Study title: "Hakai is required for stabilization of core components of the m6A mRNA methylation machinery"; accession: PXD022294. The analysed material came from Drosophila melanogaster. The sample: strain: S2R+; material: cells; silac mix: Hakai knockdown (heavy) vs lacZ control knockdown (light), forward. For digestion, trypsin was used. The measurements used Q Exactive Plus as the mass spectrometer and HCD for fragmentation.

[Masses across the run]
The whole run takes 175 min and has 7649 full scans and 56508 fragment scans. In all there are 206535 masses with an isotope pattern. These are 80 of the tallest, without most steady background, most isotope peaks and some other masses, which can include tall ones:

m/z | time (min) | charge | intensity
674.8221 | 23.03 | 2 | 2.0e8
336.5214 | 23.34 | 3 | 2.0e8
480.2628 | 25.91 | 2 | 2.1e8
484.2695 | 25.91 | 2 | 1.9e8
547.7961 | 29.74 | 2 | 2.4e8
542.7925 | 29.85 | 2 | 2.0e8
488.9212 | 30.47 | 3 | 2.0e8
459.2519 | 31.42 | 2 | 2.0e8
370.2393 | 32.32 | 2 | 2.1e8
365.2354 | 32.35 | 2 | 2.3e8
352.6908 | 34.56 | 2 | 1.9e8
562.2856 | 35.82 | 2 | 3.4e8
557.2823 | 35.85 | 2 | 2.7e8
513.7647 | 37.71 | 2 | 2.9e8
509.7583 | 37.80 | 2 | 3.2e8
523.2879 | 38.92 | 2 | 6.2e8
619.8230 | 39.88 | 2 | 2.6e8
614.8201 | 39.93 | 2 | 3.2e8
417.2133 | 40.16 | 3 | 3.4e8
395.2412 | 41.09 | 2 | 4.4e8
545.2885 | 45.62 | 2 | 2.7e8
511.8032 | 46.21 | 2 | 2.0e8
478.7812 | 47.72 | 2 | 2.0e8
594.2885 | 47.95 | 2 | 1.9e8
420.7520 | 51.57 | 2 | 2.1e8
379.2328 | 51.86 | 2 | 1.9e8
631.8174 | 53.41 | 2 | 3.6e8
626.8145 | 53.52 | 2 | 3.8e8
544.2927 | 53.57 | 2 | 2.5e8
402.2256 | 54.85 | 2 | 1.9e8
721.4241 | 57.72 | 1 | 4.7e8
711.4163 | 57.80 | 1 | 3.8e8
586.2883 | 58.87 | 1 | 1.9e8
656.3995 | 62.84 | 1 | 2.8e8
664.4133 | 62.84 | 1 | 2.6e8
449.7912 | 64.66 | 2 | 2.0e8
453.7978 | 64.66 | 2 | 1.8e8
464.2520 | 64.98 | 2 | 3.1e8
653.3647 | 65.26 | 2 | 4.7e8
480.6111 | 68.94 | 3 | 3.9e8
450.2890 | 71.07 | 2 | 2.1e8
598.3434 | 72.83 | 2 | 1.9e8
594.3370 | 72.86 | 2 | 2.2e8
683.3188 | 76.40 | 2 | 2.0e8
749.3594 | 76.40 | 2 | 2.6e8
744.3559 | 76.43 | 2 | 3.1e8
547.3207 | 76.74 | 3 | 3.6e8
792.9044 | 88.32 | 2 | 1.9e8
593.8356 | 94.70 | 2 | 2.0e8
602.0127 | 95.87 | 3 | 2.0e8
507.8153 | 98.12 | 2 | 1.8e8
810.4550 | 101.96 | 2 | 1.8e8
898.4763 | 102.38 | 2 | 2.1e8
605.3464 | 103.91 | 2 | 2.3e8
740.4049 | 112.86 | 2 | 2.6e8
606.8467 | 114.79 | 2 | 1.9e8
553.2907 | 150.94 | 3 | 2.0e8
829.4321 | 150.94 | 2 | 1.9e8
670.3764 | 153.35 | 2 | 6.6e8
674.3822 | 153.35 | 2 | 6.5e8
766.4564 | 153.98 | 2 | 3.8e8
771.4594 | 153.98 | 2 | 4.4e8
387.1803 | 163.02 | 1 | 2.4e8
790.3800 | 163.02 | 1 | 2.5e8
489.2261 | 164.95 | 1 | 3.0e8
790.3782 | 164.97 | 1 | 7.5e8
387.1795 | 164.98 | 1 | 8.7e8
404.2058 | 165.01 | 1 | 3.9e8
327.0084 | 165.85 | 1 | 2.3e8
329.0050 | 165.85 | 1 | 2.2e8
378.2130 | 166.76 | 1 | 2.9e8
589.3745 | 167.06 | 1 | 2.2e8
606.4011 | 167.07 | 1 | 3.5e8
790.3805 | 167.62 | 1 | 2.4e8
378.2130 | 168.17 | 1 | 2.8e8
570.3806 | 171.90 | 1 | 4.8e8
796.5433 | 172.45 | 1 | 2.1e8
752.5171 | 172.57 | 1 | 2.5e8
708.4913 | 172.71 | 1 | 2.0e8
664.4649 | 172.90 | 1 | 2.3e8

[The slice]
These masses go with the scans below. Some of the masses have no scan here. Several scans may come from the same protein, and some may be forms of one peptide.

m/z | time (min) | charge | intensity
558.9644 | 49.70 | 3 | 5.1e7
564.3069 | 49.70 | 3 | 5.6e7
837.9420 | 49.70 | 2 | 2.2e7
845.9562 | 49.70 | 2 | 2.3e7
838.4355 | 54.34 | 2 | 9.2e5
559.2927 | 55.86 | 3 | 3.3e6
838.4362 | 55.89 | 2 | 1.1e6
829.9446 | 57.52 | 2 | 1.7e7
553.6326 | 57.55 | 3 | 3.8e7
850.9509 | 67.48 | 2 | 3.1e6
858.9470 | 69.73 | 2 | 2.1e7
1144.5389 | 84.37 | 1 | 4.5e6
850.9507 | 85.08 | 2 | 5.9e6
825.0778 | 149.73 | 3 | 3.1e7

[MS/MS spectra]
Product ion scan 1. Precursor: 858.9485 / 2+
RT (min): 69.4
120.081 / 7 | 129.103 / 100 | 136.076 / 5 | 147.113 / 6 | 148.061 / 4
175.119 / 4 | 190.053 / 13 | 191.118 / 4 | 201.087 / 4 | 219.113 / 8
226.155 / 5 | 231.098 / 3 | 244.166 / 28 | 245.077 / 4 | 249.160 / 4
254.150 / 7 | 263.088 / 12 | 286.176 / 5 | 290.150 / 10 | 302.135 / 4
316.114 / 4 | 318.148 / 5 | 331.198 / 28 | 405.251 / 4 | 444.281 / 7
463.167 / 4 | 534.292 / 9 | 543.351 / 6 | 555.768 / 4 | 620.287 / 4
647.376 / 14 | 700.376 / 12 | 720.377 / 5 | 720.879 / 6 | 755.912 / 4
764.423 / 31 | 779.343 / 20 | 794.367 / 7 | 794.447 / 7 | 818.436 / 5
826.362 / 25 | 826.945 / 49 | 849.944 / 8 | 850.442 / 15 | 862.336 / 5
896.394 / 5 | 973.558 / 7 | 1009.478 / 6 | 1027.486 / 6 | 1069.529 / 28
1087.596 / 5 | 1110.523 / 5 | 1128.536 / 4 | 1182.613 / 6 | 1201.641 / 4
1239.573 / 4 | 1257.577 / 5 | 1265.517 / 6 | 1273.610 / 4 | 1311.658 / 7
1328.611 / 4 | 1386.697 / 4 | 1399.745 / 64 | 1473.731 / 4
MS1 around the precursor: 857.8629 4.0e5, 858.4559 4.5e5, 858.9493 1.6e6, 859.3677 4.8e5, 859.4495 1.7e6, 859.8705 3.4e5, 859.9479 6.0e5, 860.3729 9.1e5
Candidates, best first:
  [Acetyl]-M[Oxidation]KPTNNSTLEVISPK | 99%
From: Inositol-3-phosphate synthase (Inos, O97477)
Explained peaks: 147.11 -> y1 +K, 244.17 -> y2 +P, 331.20 -> y3 +S, 444.28 -> y4 +I, 543.35 -> y5 +V, 973.56 -> y9, 1087.60 -> y10 +N, 1201.64 -> y11 +N, 1399.75 -> y13 +PT, 700.38 -> y13^2, 764.42 -> y14^2 +K, 190.05 -> b1 +[Acetyl]-M[Oxidation], 318.15 -> b2 +K, 1273.61 -> b11, 1386.70 -> b12 +I, 1473.73 -> b13 +S, 129.10 -> y1-18, 226.16 -> y2-18, 755.91 -> y14-17^2, 254.15 -> b2-64, 1027.49 -> b9-18, 290.15 -> a2, 826.95 -> p-64^2, 849.94 -> p-18^2, 850.44 -> p-18^2 iso1

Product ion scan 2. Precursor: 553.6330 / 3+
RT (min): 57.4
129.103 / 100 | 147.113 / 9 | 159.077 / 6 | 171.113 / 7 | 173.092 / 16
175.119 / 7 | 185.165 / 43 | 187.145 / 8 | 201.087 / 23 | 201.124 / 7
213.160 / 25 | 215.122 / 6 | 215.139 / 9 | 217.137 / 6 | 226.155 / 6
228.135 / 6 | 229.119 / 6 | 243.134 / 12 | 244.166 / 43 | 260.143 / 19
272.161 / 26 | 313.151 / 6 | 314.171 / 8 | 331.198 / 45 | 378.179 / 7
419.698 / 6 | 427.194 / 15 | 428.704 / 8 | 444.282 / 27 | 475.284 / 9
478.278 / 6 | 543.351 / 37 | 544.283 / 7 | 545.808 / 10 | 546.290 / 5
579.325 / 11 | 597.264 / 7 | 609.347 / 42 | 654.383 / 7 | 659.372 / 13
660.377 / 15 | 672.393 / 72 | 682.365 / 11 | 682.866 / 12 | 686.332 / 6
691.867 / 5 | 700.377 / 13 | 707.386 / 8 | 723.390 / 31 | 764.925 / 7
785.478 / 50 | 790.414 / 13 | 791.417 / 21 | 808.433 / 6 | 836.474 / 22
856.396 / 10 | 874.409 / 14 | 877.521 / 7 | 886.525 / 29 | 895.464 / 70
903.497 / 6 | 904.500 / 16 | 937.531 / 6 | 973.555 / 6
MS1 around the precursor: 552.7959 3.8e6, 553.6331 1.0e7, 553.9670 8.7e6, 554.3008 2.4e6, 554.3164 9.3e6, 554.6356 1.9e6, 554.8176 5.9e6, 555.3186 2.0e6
Compared with scan 1, the neutral mass is about 58.01 Da lighter. Recurring here: scan 1's y1, y2, y3, y4, y5, y9 and y13^2. Shifted by that mass: that scan's b2 to 260.14.
Candidates, best first:
  MKPTNNSTLEVISPK | 99%
From: Inositol-3-phosphate synthase (Inos, O97477)
Explained peaks: 147.11 -> y1 +K, 244.17 -> y2 +P, 331.20 -> y3 +S, 444.28 -> y4 +I, 543.35 -> y5 +V, 672.39 -> y6 +E, 785.48 -> y7 +L, 886.53 -> y8 +T, 973.56 -> y9 +S, 700.38 -> y13^2, 260.14 -> b2 +MK, 686.33 -> b6, 874.41 -> b8 +ST, 129.10 -> y1-18, 226.16 -> y2-18, 314.17 -> y3-17, 654.38 -> y6-18, 478.28 -> y9-18^2, 691.87 -> y13-17^2, 378.18 -> b7-18^2, 856.40 -> b8-18, 428.70 -> b8-18^2, 313.15 -> int(PTN), 427.19 -> int(PTNN)

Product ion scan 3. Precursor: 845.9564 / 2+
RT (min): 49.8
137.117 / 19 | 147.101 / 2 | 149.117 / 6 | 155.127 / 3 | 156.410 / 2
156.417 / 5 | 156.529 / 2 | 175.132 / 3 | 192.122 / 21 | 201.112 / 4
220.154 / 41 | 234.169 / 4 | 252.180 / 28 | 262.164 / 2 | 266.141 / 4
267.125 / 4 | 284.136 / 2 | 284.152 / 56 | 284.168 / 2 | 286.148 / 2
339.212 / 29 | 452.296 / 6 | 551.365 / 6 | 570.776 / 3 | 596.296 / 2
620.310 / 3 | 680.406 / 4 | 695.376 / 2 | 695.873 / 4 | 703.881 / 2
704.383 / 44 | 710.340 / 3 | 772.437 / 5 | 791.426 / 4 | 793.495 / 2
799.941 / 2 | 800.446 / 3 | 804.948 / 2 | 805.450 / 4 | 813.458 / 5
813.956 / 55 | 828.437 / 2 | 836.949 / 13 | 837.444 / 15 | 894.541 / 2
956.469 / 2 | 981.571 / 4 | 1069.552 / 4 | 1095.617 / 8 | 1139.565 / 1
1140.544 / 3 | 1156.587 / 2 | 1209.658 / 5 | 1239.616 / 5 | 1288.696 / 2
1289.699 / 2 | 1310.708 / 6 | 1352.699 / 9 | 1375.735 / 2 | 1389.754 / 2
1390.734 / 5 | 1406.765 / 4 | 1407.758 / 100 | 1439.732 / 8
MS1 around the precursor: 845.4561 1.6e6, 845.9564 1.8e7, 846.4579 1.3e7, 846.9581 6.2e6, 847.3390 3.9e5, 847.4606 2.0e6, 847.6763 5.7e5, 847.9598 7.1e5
Candidates, best first:
  M[Oxidation]K[Label:13C(6)15N(2)]PTNNSTLEVISPK[Label:13C(6)15N(2)] | 99%
From: Inositol-3-phosphate synthase (Inos, O97477)
Explained peaks: 155.13 -> y1 +K[Label:13C(6)15N(2)], 252.18 -> y2 +P, 339.21 -> y3 +S, 452.30 -> y4 +I, 551.37 -> y5 +V, 680.41 -> y6 +E, 793.50 -> y7 +L, 894.54 -> y8 +T, 981.57 -> y9 +S, 1095.62 -> y10 +N, 1209.66 -> y11 +N, 1310.71 -> y12 +T, 1407.76 -> y13 +P, 704.38 -> y13^2, 772.44 -> y14^2 +K[Label:13C(6)15N(2)], 284.15 -> b2 +M[Oxidation]K[Label:13C(6)15N(2)], 596.30 -> b5 +PTN, 710.34 -> b6 +N, 1140.54 -> b10, 570.78 -> b10^2, 1239.62 -> b11 +V, 620.31 -> b11^2, 1352.70 -> b12 +I, 1439.73 -> b13 +S, 137.12 -> y1-18, 234.17 -> y2-18, 1389.75 -> y13-18, 1390.73 -> y13-17, 695.38 -> y13-18^2, 695.87 -> y13-17^2, 220.15 -> b2-64, 266.14 -> b2-18, 267.13 -> b2-17, 1288.70 -> b12-64, 1375.74 -> b13-64, 813.96 -> p-64^2, 836.95 -> p-18^2, 837.44 -> p-17^2, 1289.70 -> b12-64 iso1

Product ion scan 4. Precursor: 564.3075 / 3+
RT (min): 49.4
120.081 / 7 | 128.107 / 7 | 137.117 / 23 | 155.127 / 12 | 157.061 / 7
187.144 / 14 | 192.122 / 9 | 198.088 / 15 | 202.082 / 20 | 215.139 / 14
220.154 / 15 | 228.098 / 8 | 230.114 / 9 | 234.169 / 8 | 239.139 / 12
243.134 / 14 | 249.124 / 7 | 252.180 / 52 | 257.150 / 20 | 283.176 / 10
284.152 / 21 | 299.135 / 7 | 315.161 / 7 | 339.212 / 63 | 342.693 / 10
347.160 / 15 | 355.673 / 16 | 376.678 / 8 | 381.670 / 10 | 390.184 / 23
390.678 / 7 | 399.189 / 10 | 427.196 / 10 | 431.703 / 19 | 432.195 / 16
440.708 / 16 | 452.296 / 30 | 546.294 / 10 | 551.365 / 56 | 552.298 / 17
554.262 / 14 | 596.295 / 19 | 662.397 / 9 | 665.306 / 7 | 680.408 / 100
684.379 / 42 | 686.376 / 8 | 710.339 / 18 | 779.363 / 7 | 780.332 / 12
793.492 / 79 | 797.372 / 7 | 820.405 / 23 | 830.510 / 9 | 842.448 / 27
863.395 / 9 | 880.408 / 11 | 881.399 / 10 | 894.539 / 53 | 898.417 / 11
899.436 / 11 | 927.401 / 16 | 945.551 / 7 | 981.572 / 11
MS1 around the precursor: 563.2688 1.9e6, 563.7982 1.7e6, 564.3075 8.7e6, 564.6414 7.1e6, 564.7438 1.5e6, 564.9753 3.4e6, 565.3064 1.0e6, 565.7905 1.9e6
Same neutral mass as scan 3, at another charge and at about the same time. The peaks in common include that scan's y2, y3, y4, y5, y6, y7, y8 and y9.
Candidates, best first:
  M[Oxidation]K[Label:13C(6)15N(2)]PTNNSTLEVISPK[Label:13C(6)15N(2)] | 99%
From: Inositol-3-phosphate synthase (Inos, O97477)
Explained peaks: 155.13 -> y1 +K[Label:13C(6)15N(2)], 252.18 -> y2 +P, 339.21 -> y3 +S, 452.30 -> y4 +I, 551.37 -> y5 +V, 680.41 -> y6 +E, 793.49 -> y7 +L, 894.54 -> y8 +T, 981.57 -> y9 +S, 284.15 -> b2 +M[Oxidation]K[Label:13C(6)15N(2)], 596.30 -> b5 +PTN, 710.34 -> b6 +N, 355.67 -> b6^2, 797.37 -> b7 +S, 399.19 -> b7^2, 898.42 -> b8 +T, 137.12 -> y1-18, 234.17 -> y2-18, 662.40 -> y6-18, 220.15 -> b2-64, 347.16 -> b6-17^2, 779.36 -> b7-18, 390.18 -> b7-18^2, 390.68 -> b7-17^2, 880.41 -> b8-18, 881.40 -> b8-17, 440.71 -> b8-18^2, 187.14 -> int(TL-28), 202.08 -> int(NS), 215.14 -> int(TL), 243.13 -> int(LE), 427.20 -> int(PTNN)

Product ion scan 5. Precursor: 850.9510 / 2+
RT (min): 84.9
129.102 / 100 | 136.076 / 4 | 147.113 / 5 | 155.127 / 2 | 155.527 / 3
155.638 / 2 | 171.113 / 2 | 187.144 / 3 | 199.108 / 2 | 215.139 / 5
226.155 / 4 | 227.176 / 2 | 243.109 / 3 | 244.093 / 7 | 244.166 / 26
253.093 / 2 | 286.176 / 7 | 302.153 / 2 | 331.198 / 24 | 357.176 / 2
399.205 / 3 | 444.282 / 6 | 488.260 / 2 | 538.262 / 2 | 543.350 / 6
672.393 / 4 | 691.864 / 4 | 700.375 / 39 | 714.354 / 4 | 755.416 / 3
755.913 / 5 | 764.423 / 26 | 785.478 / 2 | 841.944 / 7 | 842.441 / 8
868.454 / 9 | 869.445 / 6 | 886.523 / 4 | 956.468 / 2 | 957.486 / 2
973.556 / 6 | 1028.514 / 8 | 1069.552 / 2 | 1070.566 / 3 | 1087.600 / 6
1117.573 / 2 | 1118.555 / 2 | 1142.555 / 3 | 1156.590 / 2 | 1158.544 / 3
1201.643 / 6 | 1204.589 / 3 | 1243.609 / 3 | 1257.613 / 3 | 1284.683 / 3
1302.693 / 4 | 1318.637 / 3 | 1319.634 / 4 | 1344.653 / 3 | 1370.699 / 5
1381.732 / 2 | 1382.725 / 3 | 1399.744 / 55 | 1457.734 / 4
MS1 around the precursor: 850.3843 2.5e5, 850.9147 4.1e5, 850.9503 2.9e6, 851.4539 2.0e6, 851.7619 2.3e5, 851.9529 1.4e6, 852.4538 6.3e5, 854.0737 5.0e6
Against scan 1, this peptide measures about 15.99 Da lighter. Shared peaks include that scan's y4, y5, y9, y10, y11, y13, y13^2 and y14^2. Moved by the same mass: that scan's b2 to 302.15, b11 to 1257.61, b12 to 1370.70, b13 to 1457.73.
Candidates, best first:
  [Acetyl]-MKPTNNSTLEVISPK | 99%
From: Inositol-3-phosphate synthase (Inos, O97477)
Explained peaks: 147.11 -> y1 +K, 244.17 -> y2 +P, 331.20 -> y3 +S, 444.28 -> y4 +I, 543.35 -> y5 +V, 672.39 -> y6 +E, 785.48 -> y7 +L, 886.52 -> y8 +T, 973.56 -> y9 +S, 1087.60 -> y10 +N, 1201.64 -> y11 +N, 1302.69 -> y12 +T, 1399.74 -> y13 +P, 700.38 -> y13^2, 764.42 -> y14^2 +K, 302.15 -> b2 +[Acetyl]-MK, 399.21 -> b3 +P, 1158.54 -> b10, 1257.61 -> b11 +V, 1370.70 -> b12 +I, 1457.73 -> b13 +S, 129.10 -> y1-18, 226.16 -> y2-18, 1070.57 -> y10-17, 1284.68 -> y12-18, 1381.73 -> y13-18, 1382.73 -> y13-17, 691.86 -> y13-17^2, 755.42 -> y14-18^2, 755.91 -> y14-17^2, 841.94 -> p-18^2, 842.44 -> p-17^2, 171.11 -> int(PT-28), 187.14 -> int(TL-28), 199.11 -> int(PT), 215.14 -> int(TL)

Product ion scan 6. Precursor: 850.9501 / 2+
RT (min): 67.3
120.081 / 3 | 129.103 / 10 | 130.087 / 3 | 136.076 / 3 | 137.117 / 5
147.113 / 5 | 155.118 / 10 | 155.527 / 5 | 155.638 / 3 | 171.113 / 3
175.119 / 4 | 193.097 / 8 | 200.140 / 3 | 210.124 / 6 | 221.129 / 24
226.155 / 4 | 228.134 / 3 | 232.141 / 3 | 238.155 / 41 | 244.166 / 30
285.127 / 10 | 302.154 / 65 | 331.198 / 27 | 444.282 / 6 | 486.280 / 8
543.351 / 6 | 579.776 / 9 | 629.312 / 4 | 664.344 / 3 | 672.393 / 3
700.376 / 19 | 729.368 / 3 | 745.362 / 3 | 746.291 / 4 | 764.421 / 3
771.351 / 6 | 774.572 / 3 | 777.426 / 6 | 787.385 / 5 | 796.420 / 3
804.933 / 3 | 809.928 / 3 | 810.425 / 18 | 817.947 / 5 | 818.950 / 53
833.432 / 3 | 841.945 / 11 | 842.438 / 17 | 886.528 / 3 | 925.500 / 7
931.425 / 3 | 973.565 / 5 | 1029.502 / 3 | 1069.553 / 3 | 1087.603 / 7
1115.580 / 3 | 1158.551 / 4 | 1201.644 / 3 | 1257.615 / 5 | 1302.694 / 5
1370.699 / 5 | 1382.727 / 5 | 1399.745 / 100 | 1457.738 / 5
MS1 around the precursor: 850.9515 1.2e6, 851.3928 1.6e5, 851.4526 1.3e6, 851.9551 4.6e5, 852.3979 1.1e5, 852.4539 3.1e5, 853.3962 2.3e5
Same precursor as scan 5, but 18 min earlier. Shared peaks include that scan's y8, y9, y10, y11, y12, y13, y13^2 and y14^2.
Candidates, best first:
  [Acetyl]-MKPTNNSTLEVISPK | 99%
From: Inositol-3-phosphate synthase (Inos, O97477)
Explained peaks: 147.11 -> y1 +K, 244.17 -> y2 +P, 331.20 -> y3 +S, 444.28 -> y4 +I, 543.35 -> y5 +V, 672.39 -> y6 +E, 886.53 -> y8 +TL, 973.57 -> y9 +S, 1087.60 -> y10 +N, 1201.64 -> y11 +N, 1302.69 -> y12 +T, 1399.75 -> y13 +P, 700.38 -> y13^2, 764.42 -> y14^2 +K, 302.15 -> b2 +[Acetyl]-MK, 1029.50 -> b9, 1158.55 -> b10 +E, 579.78 -> b10^2, 1257.62 -> b11 +V, 629.31 -> b11^2, 1370.70 -> b12 +I, 1457.74 -> b13 +S, 729.37 -> b13^2, 129.10 -> y1-18, 130.09 -> y1-17, 226.16 -> y2-18, 1382.73 -> y13-17, 285.13 -> b2-17, 841.95 -> p-18^2, 842.44 -> p-17^2

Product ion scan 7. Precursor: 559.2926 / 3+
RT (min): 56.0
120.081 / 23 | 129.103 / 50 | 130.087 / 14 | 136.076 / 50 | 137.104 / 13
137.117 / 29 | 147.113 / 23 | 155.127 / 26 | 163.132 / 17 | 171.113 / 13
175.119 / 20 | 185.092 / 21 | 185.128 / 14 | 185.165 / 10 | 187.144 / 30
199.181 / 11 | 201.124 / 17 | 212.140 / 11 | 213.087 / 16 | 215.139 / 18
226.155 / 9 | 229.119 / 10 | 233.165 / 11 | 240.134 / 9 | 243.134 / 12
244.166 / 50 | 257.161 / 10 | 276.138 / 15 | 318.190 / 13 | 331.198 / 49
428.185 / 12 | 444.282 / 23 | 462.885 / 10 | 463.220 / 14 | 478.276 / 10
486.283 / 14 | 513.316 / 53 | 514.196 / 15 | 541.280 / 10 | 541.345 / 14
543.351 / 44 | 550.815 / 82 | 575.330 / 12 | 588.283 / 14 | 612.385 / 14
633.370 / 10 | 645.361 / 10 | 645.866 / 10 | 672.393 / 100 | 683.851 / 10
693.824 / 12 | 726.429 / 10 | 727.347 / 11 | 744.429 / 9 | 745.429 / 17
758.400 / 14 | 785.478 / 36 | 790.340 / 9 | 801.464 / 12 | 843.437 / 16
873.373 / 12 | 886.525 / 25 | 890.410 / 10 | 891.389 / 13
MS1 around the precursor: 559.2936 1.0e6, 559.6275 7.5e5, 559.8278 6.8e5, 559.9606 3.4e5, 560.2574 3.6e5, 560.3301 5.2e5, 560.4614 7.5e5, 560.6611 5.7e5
Compared with scan 2, the neutral mass is about 16.98 Da heavier. Recurring here: that scan's y1, y2, y3, y4, y5, y6, y7 and y8. Moved by the same mass: that scan's b8 to 891.39.
Candidates, best first:
  M[Oxidation]KPTNN[Deamidated]STLEVISPK | 85%
  M[Oxidation]KPTN[Deamidated]NSTLEVISPK | 10%
Localization is not certain.
From: Inositol-3-phosphate synthase (Inos, O97477)
Explained peaks under the best match: 147.11 -> y1 +K, 244.17 -> y2 +P, 331.20 -> y3 +S, 444.28 -> y4 +I, 543.35 -> y5 +V, 672.39 -> y6 +E, 785.48 -> y7 +L, 886.53 -> y8 +T, 276.14 -> b2 +M[Oxidation]K, 588.28 -> b5 +PTN, 790.34 -> b7 +N[Deamidated]S, 891.39 -> b8 +T, 129.10 -> y1-18, 130.09 -> y1-17, 226.16 -> y2-18, 478.28 -> y9-18^2, 212.14 -> b2-64, 873.37 -> b8-18

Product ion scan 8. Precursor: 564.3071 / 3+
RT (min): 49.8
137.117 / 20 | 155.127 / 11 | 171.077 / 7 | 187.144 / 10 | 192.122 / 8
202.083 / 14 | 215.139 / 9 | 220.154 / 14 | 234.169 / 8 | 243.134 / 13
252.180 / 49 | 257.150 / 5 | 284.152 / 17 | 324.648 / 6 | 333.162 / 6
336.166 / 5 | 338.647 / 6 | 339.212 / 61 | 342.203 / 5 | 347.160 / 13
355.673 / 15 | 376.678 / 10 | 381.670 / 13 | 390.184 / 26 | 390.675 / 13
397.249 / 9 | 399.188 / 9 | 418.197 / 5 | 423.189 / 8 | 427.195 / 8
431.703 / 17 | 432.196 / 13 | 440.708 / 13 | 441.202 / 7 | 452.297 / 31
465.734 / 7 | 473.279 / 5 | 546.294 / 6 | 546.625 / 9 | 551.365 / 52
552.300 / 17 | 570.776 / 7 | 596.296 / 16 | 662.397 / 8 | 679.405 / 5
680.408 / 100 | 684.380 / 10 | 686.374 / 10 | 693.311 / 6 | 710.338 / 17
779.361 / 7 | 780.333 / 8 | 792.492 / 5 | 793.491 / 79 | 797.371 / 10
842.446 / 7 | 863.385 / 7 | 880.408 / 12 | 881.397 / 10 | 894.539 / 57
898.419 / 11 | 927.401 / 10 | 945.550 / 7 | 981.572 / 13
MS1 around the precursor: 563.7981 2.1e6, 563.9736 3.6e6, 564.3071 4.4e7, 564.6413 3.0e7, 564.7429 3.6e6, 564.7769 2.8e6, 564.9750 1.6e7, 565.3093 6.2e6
Same precursor as scan 4 and at about the same time. Recurring here: that scan's y2, y3, y4, y5, y6, y7, y8 and y9.
Candidates, best first:
  M[Oxidation]K[Label:13C(6)15N(2)]PTNNSTLEVISPK[Label:13C(6)15N(2)] | 99%
From: Inositol-3-phosphate synthase (Inos, O97477)
Explained peaks: 155.13 -> y1 +K[Label:13C(6)15N(2)], 252.18 -> y2 +P, 339.21 -> y3 +S, 452.30 -> y4 +I, 551.37 -> y5 +V, 680.41 -> y6 +E, 793.49 -> y7 +L, 397.25 -> y7^2, 894.54 -> y8 +T, 981.57 -> y9 +S, 284.15 -> b2 +M[Oxidation]K[Label:13C(6)15N(2)], 596.30 -> b5 +PTN, 710.34 -> b6 +N, 355.67 -> b6^2, 797.37 -> b7 +S, 399.19 -> b7^2, 898.42 -> b8 +T, 570.78 -> b10^2 +LE, 137.12 -> y1-18, 234.17 -> y2-18, 662.40 -> y6-18, 220.15 -> b2-64, 693.31 -> b6-17, 347.16 -> b6-17^2, 779.36 -> b7-18, 390.18 -> b7-18^2, 390.68 -> b7-17^2, 880.41 -> b8-18, 881.40 -> b8-17, 440.71 -> b8-18^2, 441.20 -> b8-17^2, 187.14 -> int(TL-28), 202.08 -> int(NS), 215.14 -> int(TL), 243.13 -> int(LE), 342.20 -> int(LEV), 427.20 -> int(PTNN)

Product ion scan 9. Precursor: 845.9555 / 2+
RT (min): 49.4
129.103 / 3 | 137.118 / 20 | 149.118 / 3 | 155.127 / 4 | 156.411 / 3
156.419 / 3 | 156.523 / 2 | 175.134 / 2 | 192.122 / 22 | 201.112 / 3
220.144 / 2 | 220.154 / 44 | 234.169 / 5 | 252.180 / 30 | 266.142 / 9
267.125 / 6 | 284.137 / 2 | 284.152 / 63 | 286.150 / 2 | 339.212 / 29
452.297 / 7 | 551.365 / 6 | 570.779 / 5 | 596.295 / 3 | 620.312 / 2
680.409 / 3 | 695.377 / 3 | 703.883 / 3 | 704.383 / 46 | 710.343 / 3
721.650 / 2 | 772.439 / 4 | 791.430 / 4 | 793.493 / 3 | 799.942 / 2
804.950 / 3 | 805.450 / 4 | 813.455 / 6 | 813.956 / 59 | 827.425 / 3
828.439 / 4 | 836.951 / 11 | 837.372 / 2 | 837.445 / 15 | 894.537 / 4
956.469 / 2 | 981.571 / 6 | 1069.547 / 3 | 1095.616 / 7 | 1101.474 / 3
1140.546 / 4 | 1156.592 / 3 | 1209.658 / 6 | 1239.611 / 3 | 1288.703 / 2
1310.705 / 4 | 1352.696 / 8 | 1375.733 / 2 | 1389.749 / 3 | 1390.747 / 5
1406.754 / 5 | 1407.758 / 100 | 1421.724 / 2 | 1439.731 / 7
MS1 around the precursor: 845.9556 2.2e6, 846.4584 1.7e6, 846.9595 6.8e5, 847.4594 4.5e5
Same precursor as scan 3 and at about the same time. Recurring here: scan 3's y8, y9, y10, y11, y12, y13, y13^2 and y14^2.
Candidates, best first:
  M[Oxidation]K[Label:13C(6)15N(2)]PTNNSTLEVISPK[Label:13C(6)15N(2)] | 99%
From: Inositol-3-phosphate synthase (Inos, O97477)
Explained peaks: 155.13 -> y1 +K[Label:13C(6)15N(2)], 252.18 -> y2 +P, 339.21 -> y3 +S, 452.30 -> y4 +I, 551.37 -> y5 +V, 680.41 -> y6 +E, 793.49 -> y7 +L, 894.54 -> y8 +T, 981.57 -> y9 +S, 1095.62 -> y10 +N, 1209.66 -> y11 +N, 1310.71 -> y12 +T, 1407.76 -> y13 +P, 704.38 -> y13^2, 772.44 -> y14^2 +K[Label:13C(6)15N(2)], 284.15 -> b2 +M[Oxidation]K[Label:13C(6)15N(2)], 596.30 -> b5 +PTN, 710.34 -> b6 +N, 1140.55 -> b10, 570.78 -> b10^2, 1239.61 -> b11 +V, 620.31 -> b11^2, 1352.70 -> b12 +I, 1439.73 -> b13 +S, 137.12 -> y1-18, 234.17 -> y2-18, 1389.75 -> y13-18, 695.38 -> y13-18^2, 220.15 -> b2-64, 266.14 -> b2-18, 267.13 -> b2-17, 1288.70 -> b12-64, 1375.73 -> b13-64, 1421.72 -> b13-18, 813.96 -> p-64^2, 836.95 -> p-18^2, 837.45 -> p-17^2, 1390.75 -> y13-18 iso1

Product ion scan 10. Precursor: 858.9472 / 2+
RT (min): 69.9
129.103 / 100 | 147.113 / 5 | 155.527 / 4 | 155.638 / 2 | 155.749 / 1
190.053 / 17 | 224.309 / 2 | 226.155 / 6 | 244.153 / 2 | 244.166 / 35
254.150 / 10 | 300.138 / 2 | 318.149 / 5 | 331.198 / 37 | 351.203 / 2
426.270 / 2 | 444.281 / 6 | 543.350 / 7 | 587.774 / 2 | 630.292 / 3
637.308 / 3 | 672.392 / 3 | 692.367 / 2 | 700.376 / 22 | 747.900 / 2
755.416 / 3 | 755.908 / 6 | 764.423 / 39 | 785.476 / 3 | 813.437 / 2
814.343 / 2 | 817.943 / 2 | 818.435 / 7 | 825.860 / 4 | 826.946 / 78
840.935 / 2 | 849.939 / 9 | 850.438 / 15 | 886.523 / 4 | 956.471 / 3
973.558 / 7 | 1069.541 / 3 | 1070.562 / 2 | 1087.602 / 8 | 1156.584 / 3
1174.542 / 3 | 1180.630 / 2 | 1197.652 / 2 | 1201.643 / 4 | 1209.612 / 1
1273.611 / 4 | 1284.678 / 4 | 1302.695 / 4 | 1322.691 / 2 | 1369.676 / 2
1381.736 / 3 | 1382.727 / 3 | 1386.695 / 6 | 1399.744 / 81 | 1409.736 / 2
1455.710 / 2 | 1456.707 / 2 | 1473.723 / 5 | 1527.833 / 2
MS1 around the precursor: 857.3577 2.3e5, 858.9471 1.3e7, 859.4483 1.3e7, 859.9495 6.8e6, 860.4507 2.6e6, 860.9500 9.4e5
Same precursor as scan 1 and at about the same time. Shared peaks include scan 1's y4, y5, y9, y10, y11, y13, y13^2 and y14^2.
Candidates, best first:
  [Acetyl]-M[Oxidation]KPTNNSTLEVISPK | 99%
From: Inositol-3-phosphate synthase (Inos, O97477)
Explained peaks: 147.11 -> y1 +K, 244.17 -> y2 +P, 331.20 -> y3 +S, 444.28 -> y4 +I, 543.35 -> y5 +V, 672.39 -> y6 +E, 785.48 -> y7 +L, 886.52 -> y8 +T, 973.56 -> y9 +S, 1087.60 -> y10 +N, 1201.64 -> y11 +N, 1302.70 -> y12 +T, 1399.74 -> y13 +P, 700.38 -> y13^2, 1527.83 -> y14 +K, 764.42 -> y14^2, 190.05 -> b1 +[Acetyl]-M[Oxidation], 318.15 -> b2 +K, 630.29 -> b5 +PTN, 1174.54 -> b10, 587.77 -> b10^2, 1273.61 -> b11 +V, 637.31 -> b11^2, 1386.70 -> b12 +I, 1473.72 -> b13 +S, 129.10 -> y1-18, 226.16 -> y2-18, 426.27 -> y4-18, 1284.68 -> y12-18, 1381.74 -> y13-18, 1382.73 -> y13-17, 755.42 -> y14-18^2, 755.91 -> y14-17^2, 254.15 -> b2-64, 300.14 -> b2-18, 351.20 -> b3-64, 814.34 -> b7-17, 1209.61 -> b11-64, 1322.69 -> b12-64, 1369.68 -> b12-17, 1409.74 -> b13-64, 1455.71 -> b13-18, 1456.71 -> b13-17, 826.95 -> p-64^2, 849.94 -> p-18^2, 850.44 -> p-17^2

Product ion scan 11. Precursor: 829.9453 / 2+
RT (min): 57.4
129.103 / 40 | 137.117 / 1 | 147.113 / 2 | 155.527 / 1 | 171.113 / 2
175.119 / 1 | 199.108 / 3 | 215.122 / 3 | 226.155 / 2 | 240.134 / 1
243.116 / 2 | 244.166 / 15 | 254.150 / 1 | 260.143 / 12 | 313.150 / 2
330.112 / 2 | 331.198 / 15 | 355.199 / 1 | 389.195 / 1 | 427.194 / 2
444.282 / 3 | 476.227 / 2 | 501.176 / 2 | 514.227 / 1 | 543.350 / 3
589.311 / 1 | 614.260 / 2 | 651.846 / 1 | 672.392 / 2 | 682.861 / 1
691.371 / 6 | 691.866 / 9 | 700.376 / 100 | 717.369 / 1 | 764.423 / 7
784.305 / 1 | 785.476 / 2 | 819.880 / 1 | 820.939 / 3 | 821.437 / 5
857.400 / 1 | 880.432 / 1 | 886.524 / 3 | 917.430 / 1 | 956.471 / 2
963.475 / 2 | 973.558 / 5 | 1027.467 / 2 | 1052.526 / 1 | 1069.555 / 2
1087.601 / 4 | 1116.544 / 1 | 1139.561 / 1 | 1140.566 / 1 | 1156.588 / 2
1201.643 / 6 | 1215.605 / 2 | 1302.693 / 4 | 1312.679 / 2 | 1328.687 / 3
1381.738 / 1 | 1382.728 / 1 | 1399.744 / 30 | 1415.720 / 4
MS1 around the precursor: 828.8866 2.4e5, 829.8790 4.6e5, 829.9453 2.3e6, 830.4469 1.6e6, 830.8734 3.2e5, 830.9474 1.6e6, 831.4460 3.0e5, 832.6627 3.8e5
The same neutral mass as scan 2, at another charge and at about the same time. The peaks in common include that scan's y3, y4, y5, y6, y7, y8, y9 and y13^2.
Candidates, best first:
  MKPTNNSTLEVISPK | 99%
From: Inositol-3-phosphate synthase (Inos, O97477)
Explained peaks: 147.11 -> y1 +K, 244.17 -> y2 +P, 331.20 -> y3 +S, 444.28 -> y4 +I, 543.35 -> y5 +V, 672.39 -> y6 +E, 785.48 -> y7 +L, 886.52 -> y8 +T, 973.56 -> y9 +S, 1087.60 -> y10 +N, 1201.64 -> y11 +N, 1302.69 -> y12 +T, 651.85 -> y12^2, 1399.74 -> y13 +P, 700.38 -> y13^2, 764.42 -> y14^2 +K, 260.14 -> b2 +MK, 1116.54 -> b10, 1215.61 -> b11 +V, 1328.69 -> b12 +I, 1415.72 -> b13 +S, 129.10 -> y1-18, 226.16 -> y2-18, 1381.74 -> y13-18, 1382.73 -> y13-17, 691.37 -> y13-18^2, 691.87 -> y13-17^2, 243.12 -> b2-17, 820.94 -> p-18^2, 821.44 -> p-17^2, 171.11 -> int(PT-28), 199.11 -> int(PT), 313.15 -> int(PTN), 427.19 -> int(PTNN), 514.23 -> int(PTNNS)

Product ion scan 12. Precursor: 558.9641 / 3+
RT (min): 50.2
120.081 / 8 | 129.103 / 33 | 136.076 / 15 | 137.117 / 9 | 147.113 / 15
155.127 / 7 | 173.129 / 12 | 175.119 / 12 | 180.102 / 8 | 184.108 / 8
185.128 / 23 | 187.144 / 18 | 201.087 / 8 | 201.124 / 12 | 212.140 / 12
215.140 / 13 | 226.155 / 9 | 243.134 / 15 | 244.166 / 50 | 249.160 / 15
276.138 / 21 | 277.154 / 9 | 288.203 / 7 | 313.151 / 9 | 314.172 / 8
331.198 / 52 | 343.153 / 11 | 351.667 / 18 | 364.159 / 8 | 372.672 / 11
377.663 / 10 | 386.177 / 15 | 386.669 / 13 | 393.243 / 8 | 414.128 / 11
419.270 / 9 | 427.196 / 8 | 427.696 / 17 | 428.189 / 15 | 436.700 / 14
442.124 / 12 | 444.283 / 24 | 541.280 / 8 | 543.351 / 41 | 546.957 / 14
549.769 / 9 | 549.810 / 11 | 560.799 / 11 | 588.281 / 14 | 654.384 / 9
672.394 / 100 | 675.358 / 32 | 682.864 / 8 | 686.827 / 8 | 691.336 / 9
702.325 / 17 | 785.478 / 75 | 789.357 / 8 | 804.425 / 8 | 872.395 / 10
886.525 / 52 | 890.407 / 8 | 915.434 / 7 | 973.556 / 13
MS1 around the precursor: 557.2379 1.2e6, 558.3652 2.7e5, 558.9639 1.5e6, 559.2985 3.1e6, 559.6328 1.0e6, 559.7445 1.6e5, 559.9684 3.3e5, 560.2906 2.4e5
Against scan 7, this peptide measures about 0.99 Da lighter. The peaks in common include that scan's y1, y2, y3, y4, y5, y6, y7 and y8. Moved by the same mass: that scan's b7 to 789.36, b8 to 890.41.
Candidates, best first:
  M[Oxidation]KPTNNSTLEVISPK | 99%
From: Inositol-3-phosphate synthase (Inos, O97477)
Explained peaks: 147.11 -> y1 +K, 244.17 -> y2 +P, 331.20 -> y3 +S, 444.28 -> y4 +I, 543.35 -> y5 +V, 672.39 -> y6 +E, 785.48 -> y7 +L, 393.24 -> y7^2, 886.53 -> y8 +T, 973.56 -> y9 +S, 276.14 -> b2 +M[Oxidation]K, 588.28 -> b5 +PTN, 702.33 -> b6 +N, 351.67 -> b6^2, 789.36 -> b7 +S, 890.41 -> b8 +T, 129.10 -> y1-18, 226.16 -> y2-18, 314.17 -> y3-17, 654.38 -> y6-18, 212.14 -> b2-64, 343.15 -> b6-17^2, 386.18 -> b7-18^2, 386.67 -> b7-17^2, 872.40 -> b8-18, 436.70 -> b8-18^2, 173.13 -> int(IS-28), 187.14 -> int(TL-28), 201.12 -> int(IS), 215.14 -> int(TL), 243.13 -> int(LE), 313.15 -> int(PTN), 427.20 -> int(PTNN)

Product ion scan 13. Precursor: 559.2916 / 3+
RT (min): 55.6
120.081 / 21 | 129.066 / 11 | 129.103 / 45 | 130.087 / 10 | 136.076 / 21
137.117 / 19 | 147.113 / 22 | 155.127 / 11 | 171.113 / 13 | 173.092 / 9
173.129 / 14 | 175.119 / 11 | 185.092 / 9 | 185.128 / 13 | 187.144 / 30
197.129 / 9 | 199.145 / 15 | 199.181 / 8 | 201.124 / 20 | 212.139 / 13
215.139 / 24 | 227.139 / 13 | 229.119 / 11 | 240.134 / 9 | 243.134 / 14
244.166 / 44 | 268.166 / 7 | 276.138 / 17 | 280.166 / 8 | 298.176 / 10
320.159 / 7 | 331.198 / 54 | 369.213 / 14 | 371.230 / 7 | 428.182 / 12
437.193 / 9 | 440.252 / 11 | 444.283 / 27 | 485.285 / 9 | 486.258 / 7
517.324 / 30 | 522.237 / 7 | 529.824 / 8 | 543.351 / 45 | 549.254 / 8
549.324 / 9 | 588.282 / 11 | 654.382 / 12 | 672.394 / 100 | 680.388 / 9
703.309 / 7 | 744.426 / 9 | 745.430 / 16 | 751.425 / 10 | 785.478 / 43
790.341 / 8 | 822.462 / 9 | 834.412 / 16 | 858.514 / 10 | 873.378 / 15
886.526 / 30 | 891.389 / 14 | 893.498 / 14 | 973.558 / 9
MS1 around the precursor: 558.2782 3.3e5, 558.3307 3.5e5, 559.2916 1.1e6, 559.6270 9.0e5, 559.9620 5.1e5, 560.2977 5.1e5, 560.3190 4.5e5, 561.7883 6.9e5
Same precursor as scan 7 and at about the same time. Shared peaks include that scan's y1, y2, y3, y4, y5, y6, y7 and y8.
Candidates, best first:
  M[Oxidation]KPTNN[Deamidated]STLEVISPK | 90%
  M[Oxidation]KPTN[Deamidated]NSTLEVISPK | 10%
Localization is not certain.
From: Inositol-3-phosphate synthase (Inos, O97477)
Explained peaks under the best match: 147.11 -> y1 +K, 244.17 -> y2 +P, 331.20 -> y3 +S, 444.28 -> y4 +I, 543.35 -> y5 +V, 672.39 -> y6 +E, 785.48 -> y7 +L, 886.53 -> y8 +T, 973.56 -> y9 +S, 276.14 -> b2 +M[Oxidation]K, 588.28 -> b5 +PTN, 703.31 -> b6 +N[Deamidated], 790.34 -> b7 +S, 891.39 -> b8 +T, 129.10 -> y1-18, 130.09 -> y1-17, 227.14 -> y2-17, 654.38 -> y6-18, 212.14 -> b2-64, 873.38 -> b8-18, 437.19 -> b8-18^2, 173.13 -> int(IS-28), 185.09 -> int(SP), 187.14 -> int(TL-28), 197.13 -> int(TL-18), 201.12 -> int(IS), 215.14 -> int(TL), 229.12 -> int(EV), 243.13 -> int(LE), 280.17 -> int(ISP-18), 298.18 -> int(ISP)

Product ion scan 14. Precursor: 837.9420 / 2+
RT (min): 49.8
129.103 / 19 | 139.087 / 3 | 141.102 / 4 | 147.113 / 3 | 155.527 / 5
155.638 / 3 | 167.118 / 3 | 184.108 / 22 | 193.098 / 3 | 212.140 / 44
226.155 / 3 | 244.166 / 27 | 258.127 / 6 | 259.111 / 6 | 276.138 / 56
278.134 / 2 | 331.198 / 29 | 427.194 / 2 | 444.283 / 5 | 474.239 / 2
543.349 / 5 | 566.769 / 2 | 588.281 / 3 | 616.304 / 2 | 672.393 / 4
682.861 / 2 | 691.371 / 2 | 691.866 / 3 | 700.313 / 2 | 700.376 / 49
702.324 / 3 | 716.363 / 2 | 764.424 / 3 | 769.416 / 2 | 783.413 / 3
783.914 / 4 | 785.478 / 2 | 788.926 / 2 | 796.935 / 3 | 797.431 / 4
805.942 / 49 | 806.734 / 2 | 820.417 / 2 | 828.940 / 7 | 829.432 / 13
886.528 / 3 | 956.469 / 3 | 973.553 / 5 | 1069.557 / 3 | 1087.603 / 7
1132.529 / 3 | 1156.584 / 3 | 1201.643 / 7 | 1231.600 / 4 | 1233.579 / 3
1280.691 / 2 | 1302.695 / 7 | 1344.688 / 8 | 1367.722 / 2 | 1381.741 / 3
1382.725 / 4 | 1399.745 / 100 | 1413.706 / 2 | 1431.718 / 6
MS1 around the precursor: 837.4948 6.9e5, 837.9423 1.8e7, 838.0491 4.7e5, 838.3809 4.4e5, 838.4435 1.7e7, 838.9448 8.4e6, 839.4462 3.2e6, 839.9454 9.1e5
The same neutral mass as scan 12, at another charge and at about the same time. Shared peaks include that scan's y2, y3, y4, y5, y6, y7, y8 and y9.
Candidates, best first:
  M[Oxidation]KPTNNSTLEVISPK | 99%
From: Inositol-3-phosphate synthase (Inos, O97477)
Explained peaks: 147.11 -> y1 +K, 244.17 -> y2 +P, 331.20 -> y3 +S, 444.28 -> y4 +I, 543.35 -> y5 +V, 672.39 -> y6 +E, 785.48 -> y7 +L, 886.53 -> y8 +T, 973.55 -> y9 +S, 1087.60 -> y10 +N, 1201.64 -> y11 +N, 1302.70 -> y12 +T, 1399.75 -> y13 +P, 700.38 -> y13^2, 764.42 -> y14^2 +K, 276.14 -> b2 +M[Oxidation]K, 474.24 -> b4 +PT, 588.28 -> b5 +N, 702.32 -> b6 +N, 1132.53 -> b10, 566.77 -> b10^2, 1231.60 -> b11 +V, 616.30 -> b11^2, 1344.69 -> b12 +I, 1431.72 -> b13 +S, 716.36 -> b13^2, 129.10 -> y1-18, 226.16 -> y2-18, 1381.74 -> y13-18, 1382.73 -> y13-17, 691.37 -> y13-18^2, 691.87 -> y13-17^2, 212.14 -> b2-64, 258.13 -> b2-18, 259.11 -> b2-17, 1280.69 -> b12-64, 1367.72 -> b13-64, 1413.71 -> b13-18, 805.94 -> p-64^2, 828.94 -> p-18^2, 829.43 -> p-17^2, 427.19 -> int(PTNN)

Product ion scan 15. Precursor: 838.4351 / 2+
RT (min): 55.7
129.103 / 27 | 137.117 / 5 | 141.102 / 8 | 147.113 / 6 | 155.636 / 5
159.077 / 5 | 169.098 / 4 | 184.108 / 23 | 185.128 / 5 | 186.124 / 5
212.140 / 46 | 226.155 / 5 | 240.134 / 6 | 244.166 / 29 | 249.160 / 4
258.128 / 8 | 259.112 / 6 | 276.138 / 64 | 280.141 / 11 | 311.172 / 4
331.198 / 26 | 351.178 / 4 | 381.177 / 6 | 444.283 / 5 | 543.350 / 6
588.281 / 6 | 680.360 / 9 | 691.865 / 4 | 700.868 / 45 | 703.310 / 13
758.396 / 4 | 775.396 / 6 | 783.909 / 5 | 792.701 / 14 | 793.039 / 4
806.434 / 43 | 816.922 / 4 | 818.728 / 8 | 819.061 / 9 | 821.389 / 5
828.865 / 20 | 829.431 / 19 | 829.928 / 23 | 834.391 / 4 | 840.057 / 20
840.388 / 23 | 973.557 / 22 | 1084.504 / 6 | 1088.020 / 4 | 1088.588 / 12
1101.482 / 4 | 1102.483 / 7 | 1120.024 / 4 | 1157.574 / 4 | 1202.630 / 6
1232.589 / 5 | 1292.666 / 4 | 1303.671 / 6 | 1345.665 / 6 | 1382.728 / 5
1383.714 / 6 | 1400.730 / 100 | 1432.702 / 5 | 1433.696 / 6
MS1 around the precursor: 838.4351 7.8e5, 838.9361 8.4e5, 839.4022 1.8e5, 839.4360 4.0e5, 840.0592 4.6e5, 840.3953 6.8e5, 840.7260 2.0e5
Same neutral mass as scan 7, in a different charge state and at about the same time. The peaks in common include scan 7's b2, b5, y1, y2, y3, y4 and y5.
Candidates, best first:
  M[Oxidation]KPTNN[Deamidated]STLEVISPK | 99%
From: Inositol-3-phosphate synthase (Inos, O97477)
Explained peaks: 147.11 -> y1 +K, 244.17 -> y2 +P, 331.20 -> y3 +S, 444.28 -> y4 +I, 543.35 -> y5 +V, 973.56 -> y9, 1088.59 -> y10 +N[Deamidated], 1202.63 -> y11 +N, 1303.67 -> y12 +T, 1400.73 -> y13 +P, 700.87 -> y13^2, 276.14 -> b2 +M[Oxidation]K, 588.28 -> b5 +PTN, 703.31 -> b6 +N[Deamidated], 1232.59 -> b11, 1345.67 -> b12 +I, 1432.70 -> b13 +S, 129.10 -> y1-18, 226.16 -> y2-18, 1382.73 -> y13-18, 1383.71 -> y13-17, 691.87 -> y13-18^2, 212.14 -> b2-64, 258.13 -> b2-18, 259.11 -> b2-17, 806.43 -> p-64^2, 829.43 -> p-18^2, 829.93 -> p-17^2, 1433.70 -> b13 iso1

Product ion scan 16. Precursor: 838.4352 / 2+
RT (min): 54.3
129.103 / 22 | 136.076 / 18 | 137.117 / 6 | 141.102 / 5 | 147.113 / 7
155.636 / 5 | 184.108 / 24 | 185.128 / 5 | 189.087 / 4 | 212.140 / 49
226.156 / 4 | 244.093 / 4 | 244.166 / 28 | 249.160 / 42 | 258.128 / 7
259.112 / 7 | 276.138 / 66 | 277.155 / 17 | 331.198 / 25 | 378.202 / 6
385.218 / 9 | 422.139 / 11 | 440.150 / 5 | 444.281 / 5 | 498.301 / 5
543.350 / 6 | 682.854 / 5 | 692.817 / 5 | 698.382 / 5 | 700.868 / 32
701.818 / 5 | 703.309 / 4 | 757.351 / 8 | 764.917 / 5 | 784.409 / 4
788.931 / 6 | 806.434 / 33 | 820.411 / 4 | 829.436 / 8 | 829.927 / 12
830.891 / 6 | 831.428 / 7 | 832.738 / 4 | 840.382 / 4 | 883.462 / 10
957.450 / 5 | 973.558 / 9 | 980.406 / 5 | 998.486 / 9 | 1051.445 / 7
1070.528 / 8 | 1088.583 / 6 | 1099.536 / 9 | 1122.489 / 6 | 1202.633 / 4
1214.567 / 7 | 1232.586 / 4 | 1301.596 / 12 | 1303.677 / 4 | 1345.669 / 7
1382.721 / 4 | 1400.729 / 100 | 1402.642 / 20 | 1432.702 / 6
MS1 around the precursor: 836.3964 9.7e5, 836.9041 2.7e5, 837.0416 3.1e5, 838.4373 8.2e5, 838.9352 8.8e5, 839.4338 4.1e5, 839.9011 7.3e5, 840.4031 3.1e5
Same neutral mass as scan 7, in a different charge state, but 2 min earlier. The peaks in common include scan 7's b2, y1, y2, y3, y4 and y5.
Candidates, best first:
  M[Oxidation]KPTNN[Deamidated]STLEVISPK | 95%
From: Inositol-3-phosphate synthase (Inos, O97477)
Explained peaks: 147.11 -> y1 +K, 244.17 -> y2 +P, 331.20 -> y3 +S, 444.28 -> y4 +I, 543.35 -> y5 +V, 973.56 -> y9, 1088.58 -> y10 +N[Deamidated], 1202.63 -> y11 +N, 1303.68 -> y12 +T, 1400.73 -> y13 +P, 700.87 -> y13^2, 764.92 -> y14^2 +K, 276.14 -> b2 +M[Oxidation]K, 703.31 -> b6, 1232.59 -> b11, 1345.67 -> b12 +I, 1432.70 -> b13 +S, 129.10 -> y1-18, 226.16 -> y2-18, 1382.72 -> y13-18, 212.14 -> b2-64, 258.13 -> b2-18, 259.11 -> b2-17, 1214.57 -> b11-18, 806.43 -> p-64^2, 829.44 -> p-18^2, 829.93 -> p-17^2, 189.09 -> int(ST)

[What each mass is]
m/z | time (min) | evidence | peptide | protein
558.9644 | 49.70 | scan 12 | M[Oxidation]KPTNNSTLEVISPK | Inos
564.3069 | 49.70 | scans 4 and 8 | M[Oxidation]K[Label:13C(6)15N(2)]PTNNSTLEVISPK[Label:13C(6)15N(2)] | Inos
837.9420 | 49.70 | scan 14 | M[Oxidation]KPTNNSTLEVISPK | Inos
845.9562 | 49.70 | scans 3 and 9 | M[Oxidation]K[Label:13C(6)15N(2)]PTNNSTLEVISPK[Label:13C(6)15N(2)] | Inos
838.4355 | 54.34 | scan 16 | M[Oxidation]KPTNN[Deamidated]STLEVISPK | Inos
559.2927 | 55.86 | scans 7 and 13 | M[Oxidation]KPTNN[Deamidated]STLEVISPK (site uncertain) | Inos
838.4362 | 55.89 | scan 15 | M[Oxidation]KPTNN[Deamidated]STLEVISPK | Inos
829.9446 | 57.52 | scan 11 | MKPTNNSTLEVISPK | Inos
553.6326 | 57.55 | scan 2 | MKPTNNSTLEVISPK | Inos
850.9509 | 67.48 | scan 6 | [Acetyl]-MKPTNNSTLEVISPK | Inos
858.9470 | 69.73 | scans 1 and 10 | [Acetyl]-M[Oxidation]KPTNNSTLEVISPK | Inos
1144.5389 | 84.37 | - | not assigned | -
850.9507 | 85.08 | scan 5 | [Acetyl]-MKPTNNSTLEVISPK | Inos
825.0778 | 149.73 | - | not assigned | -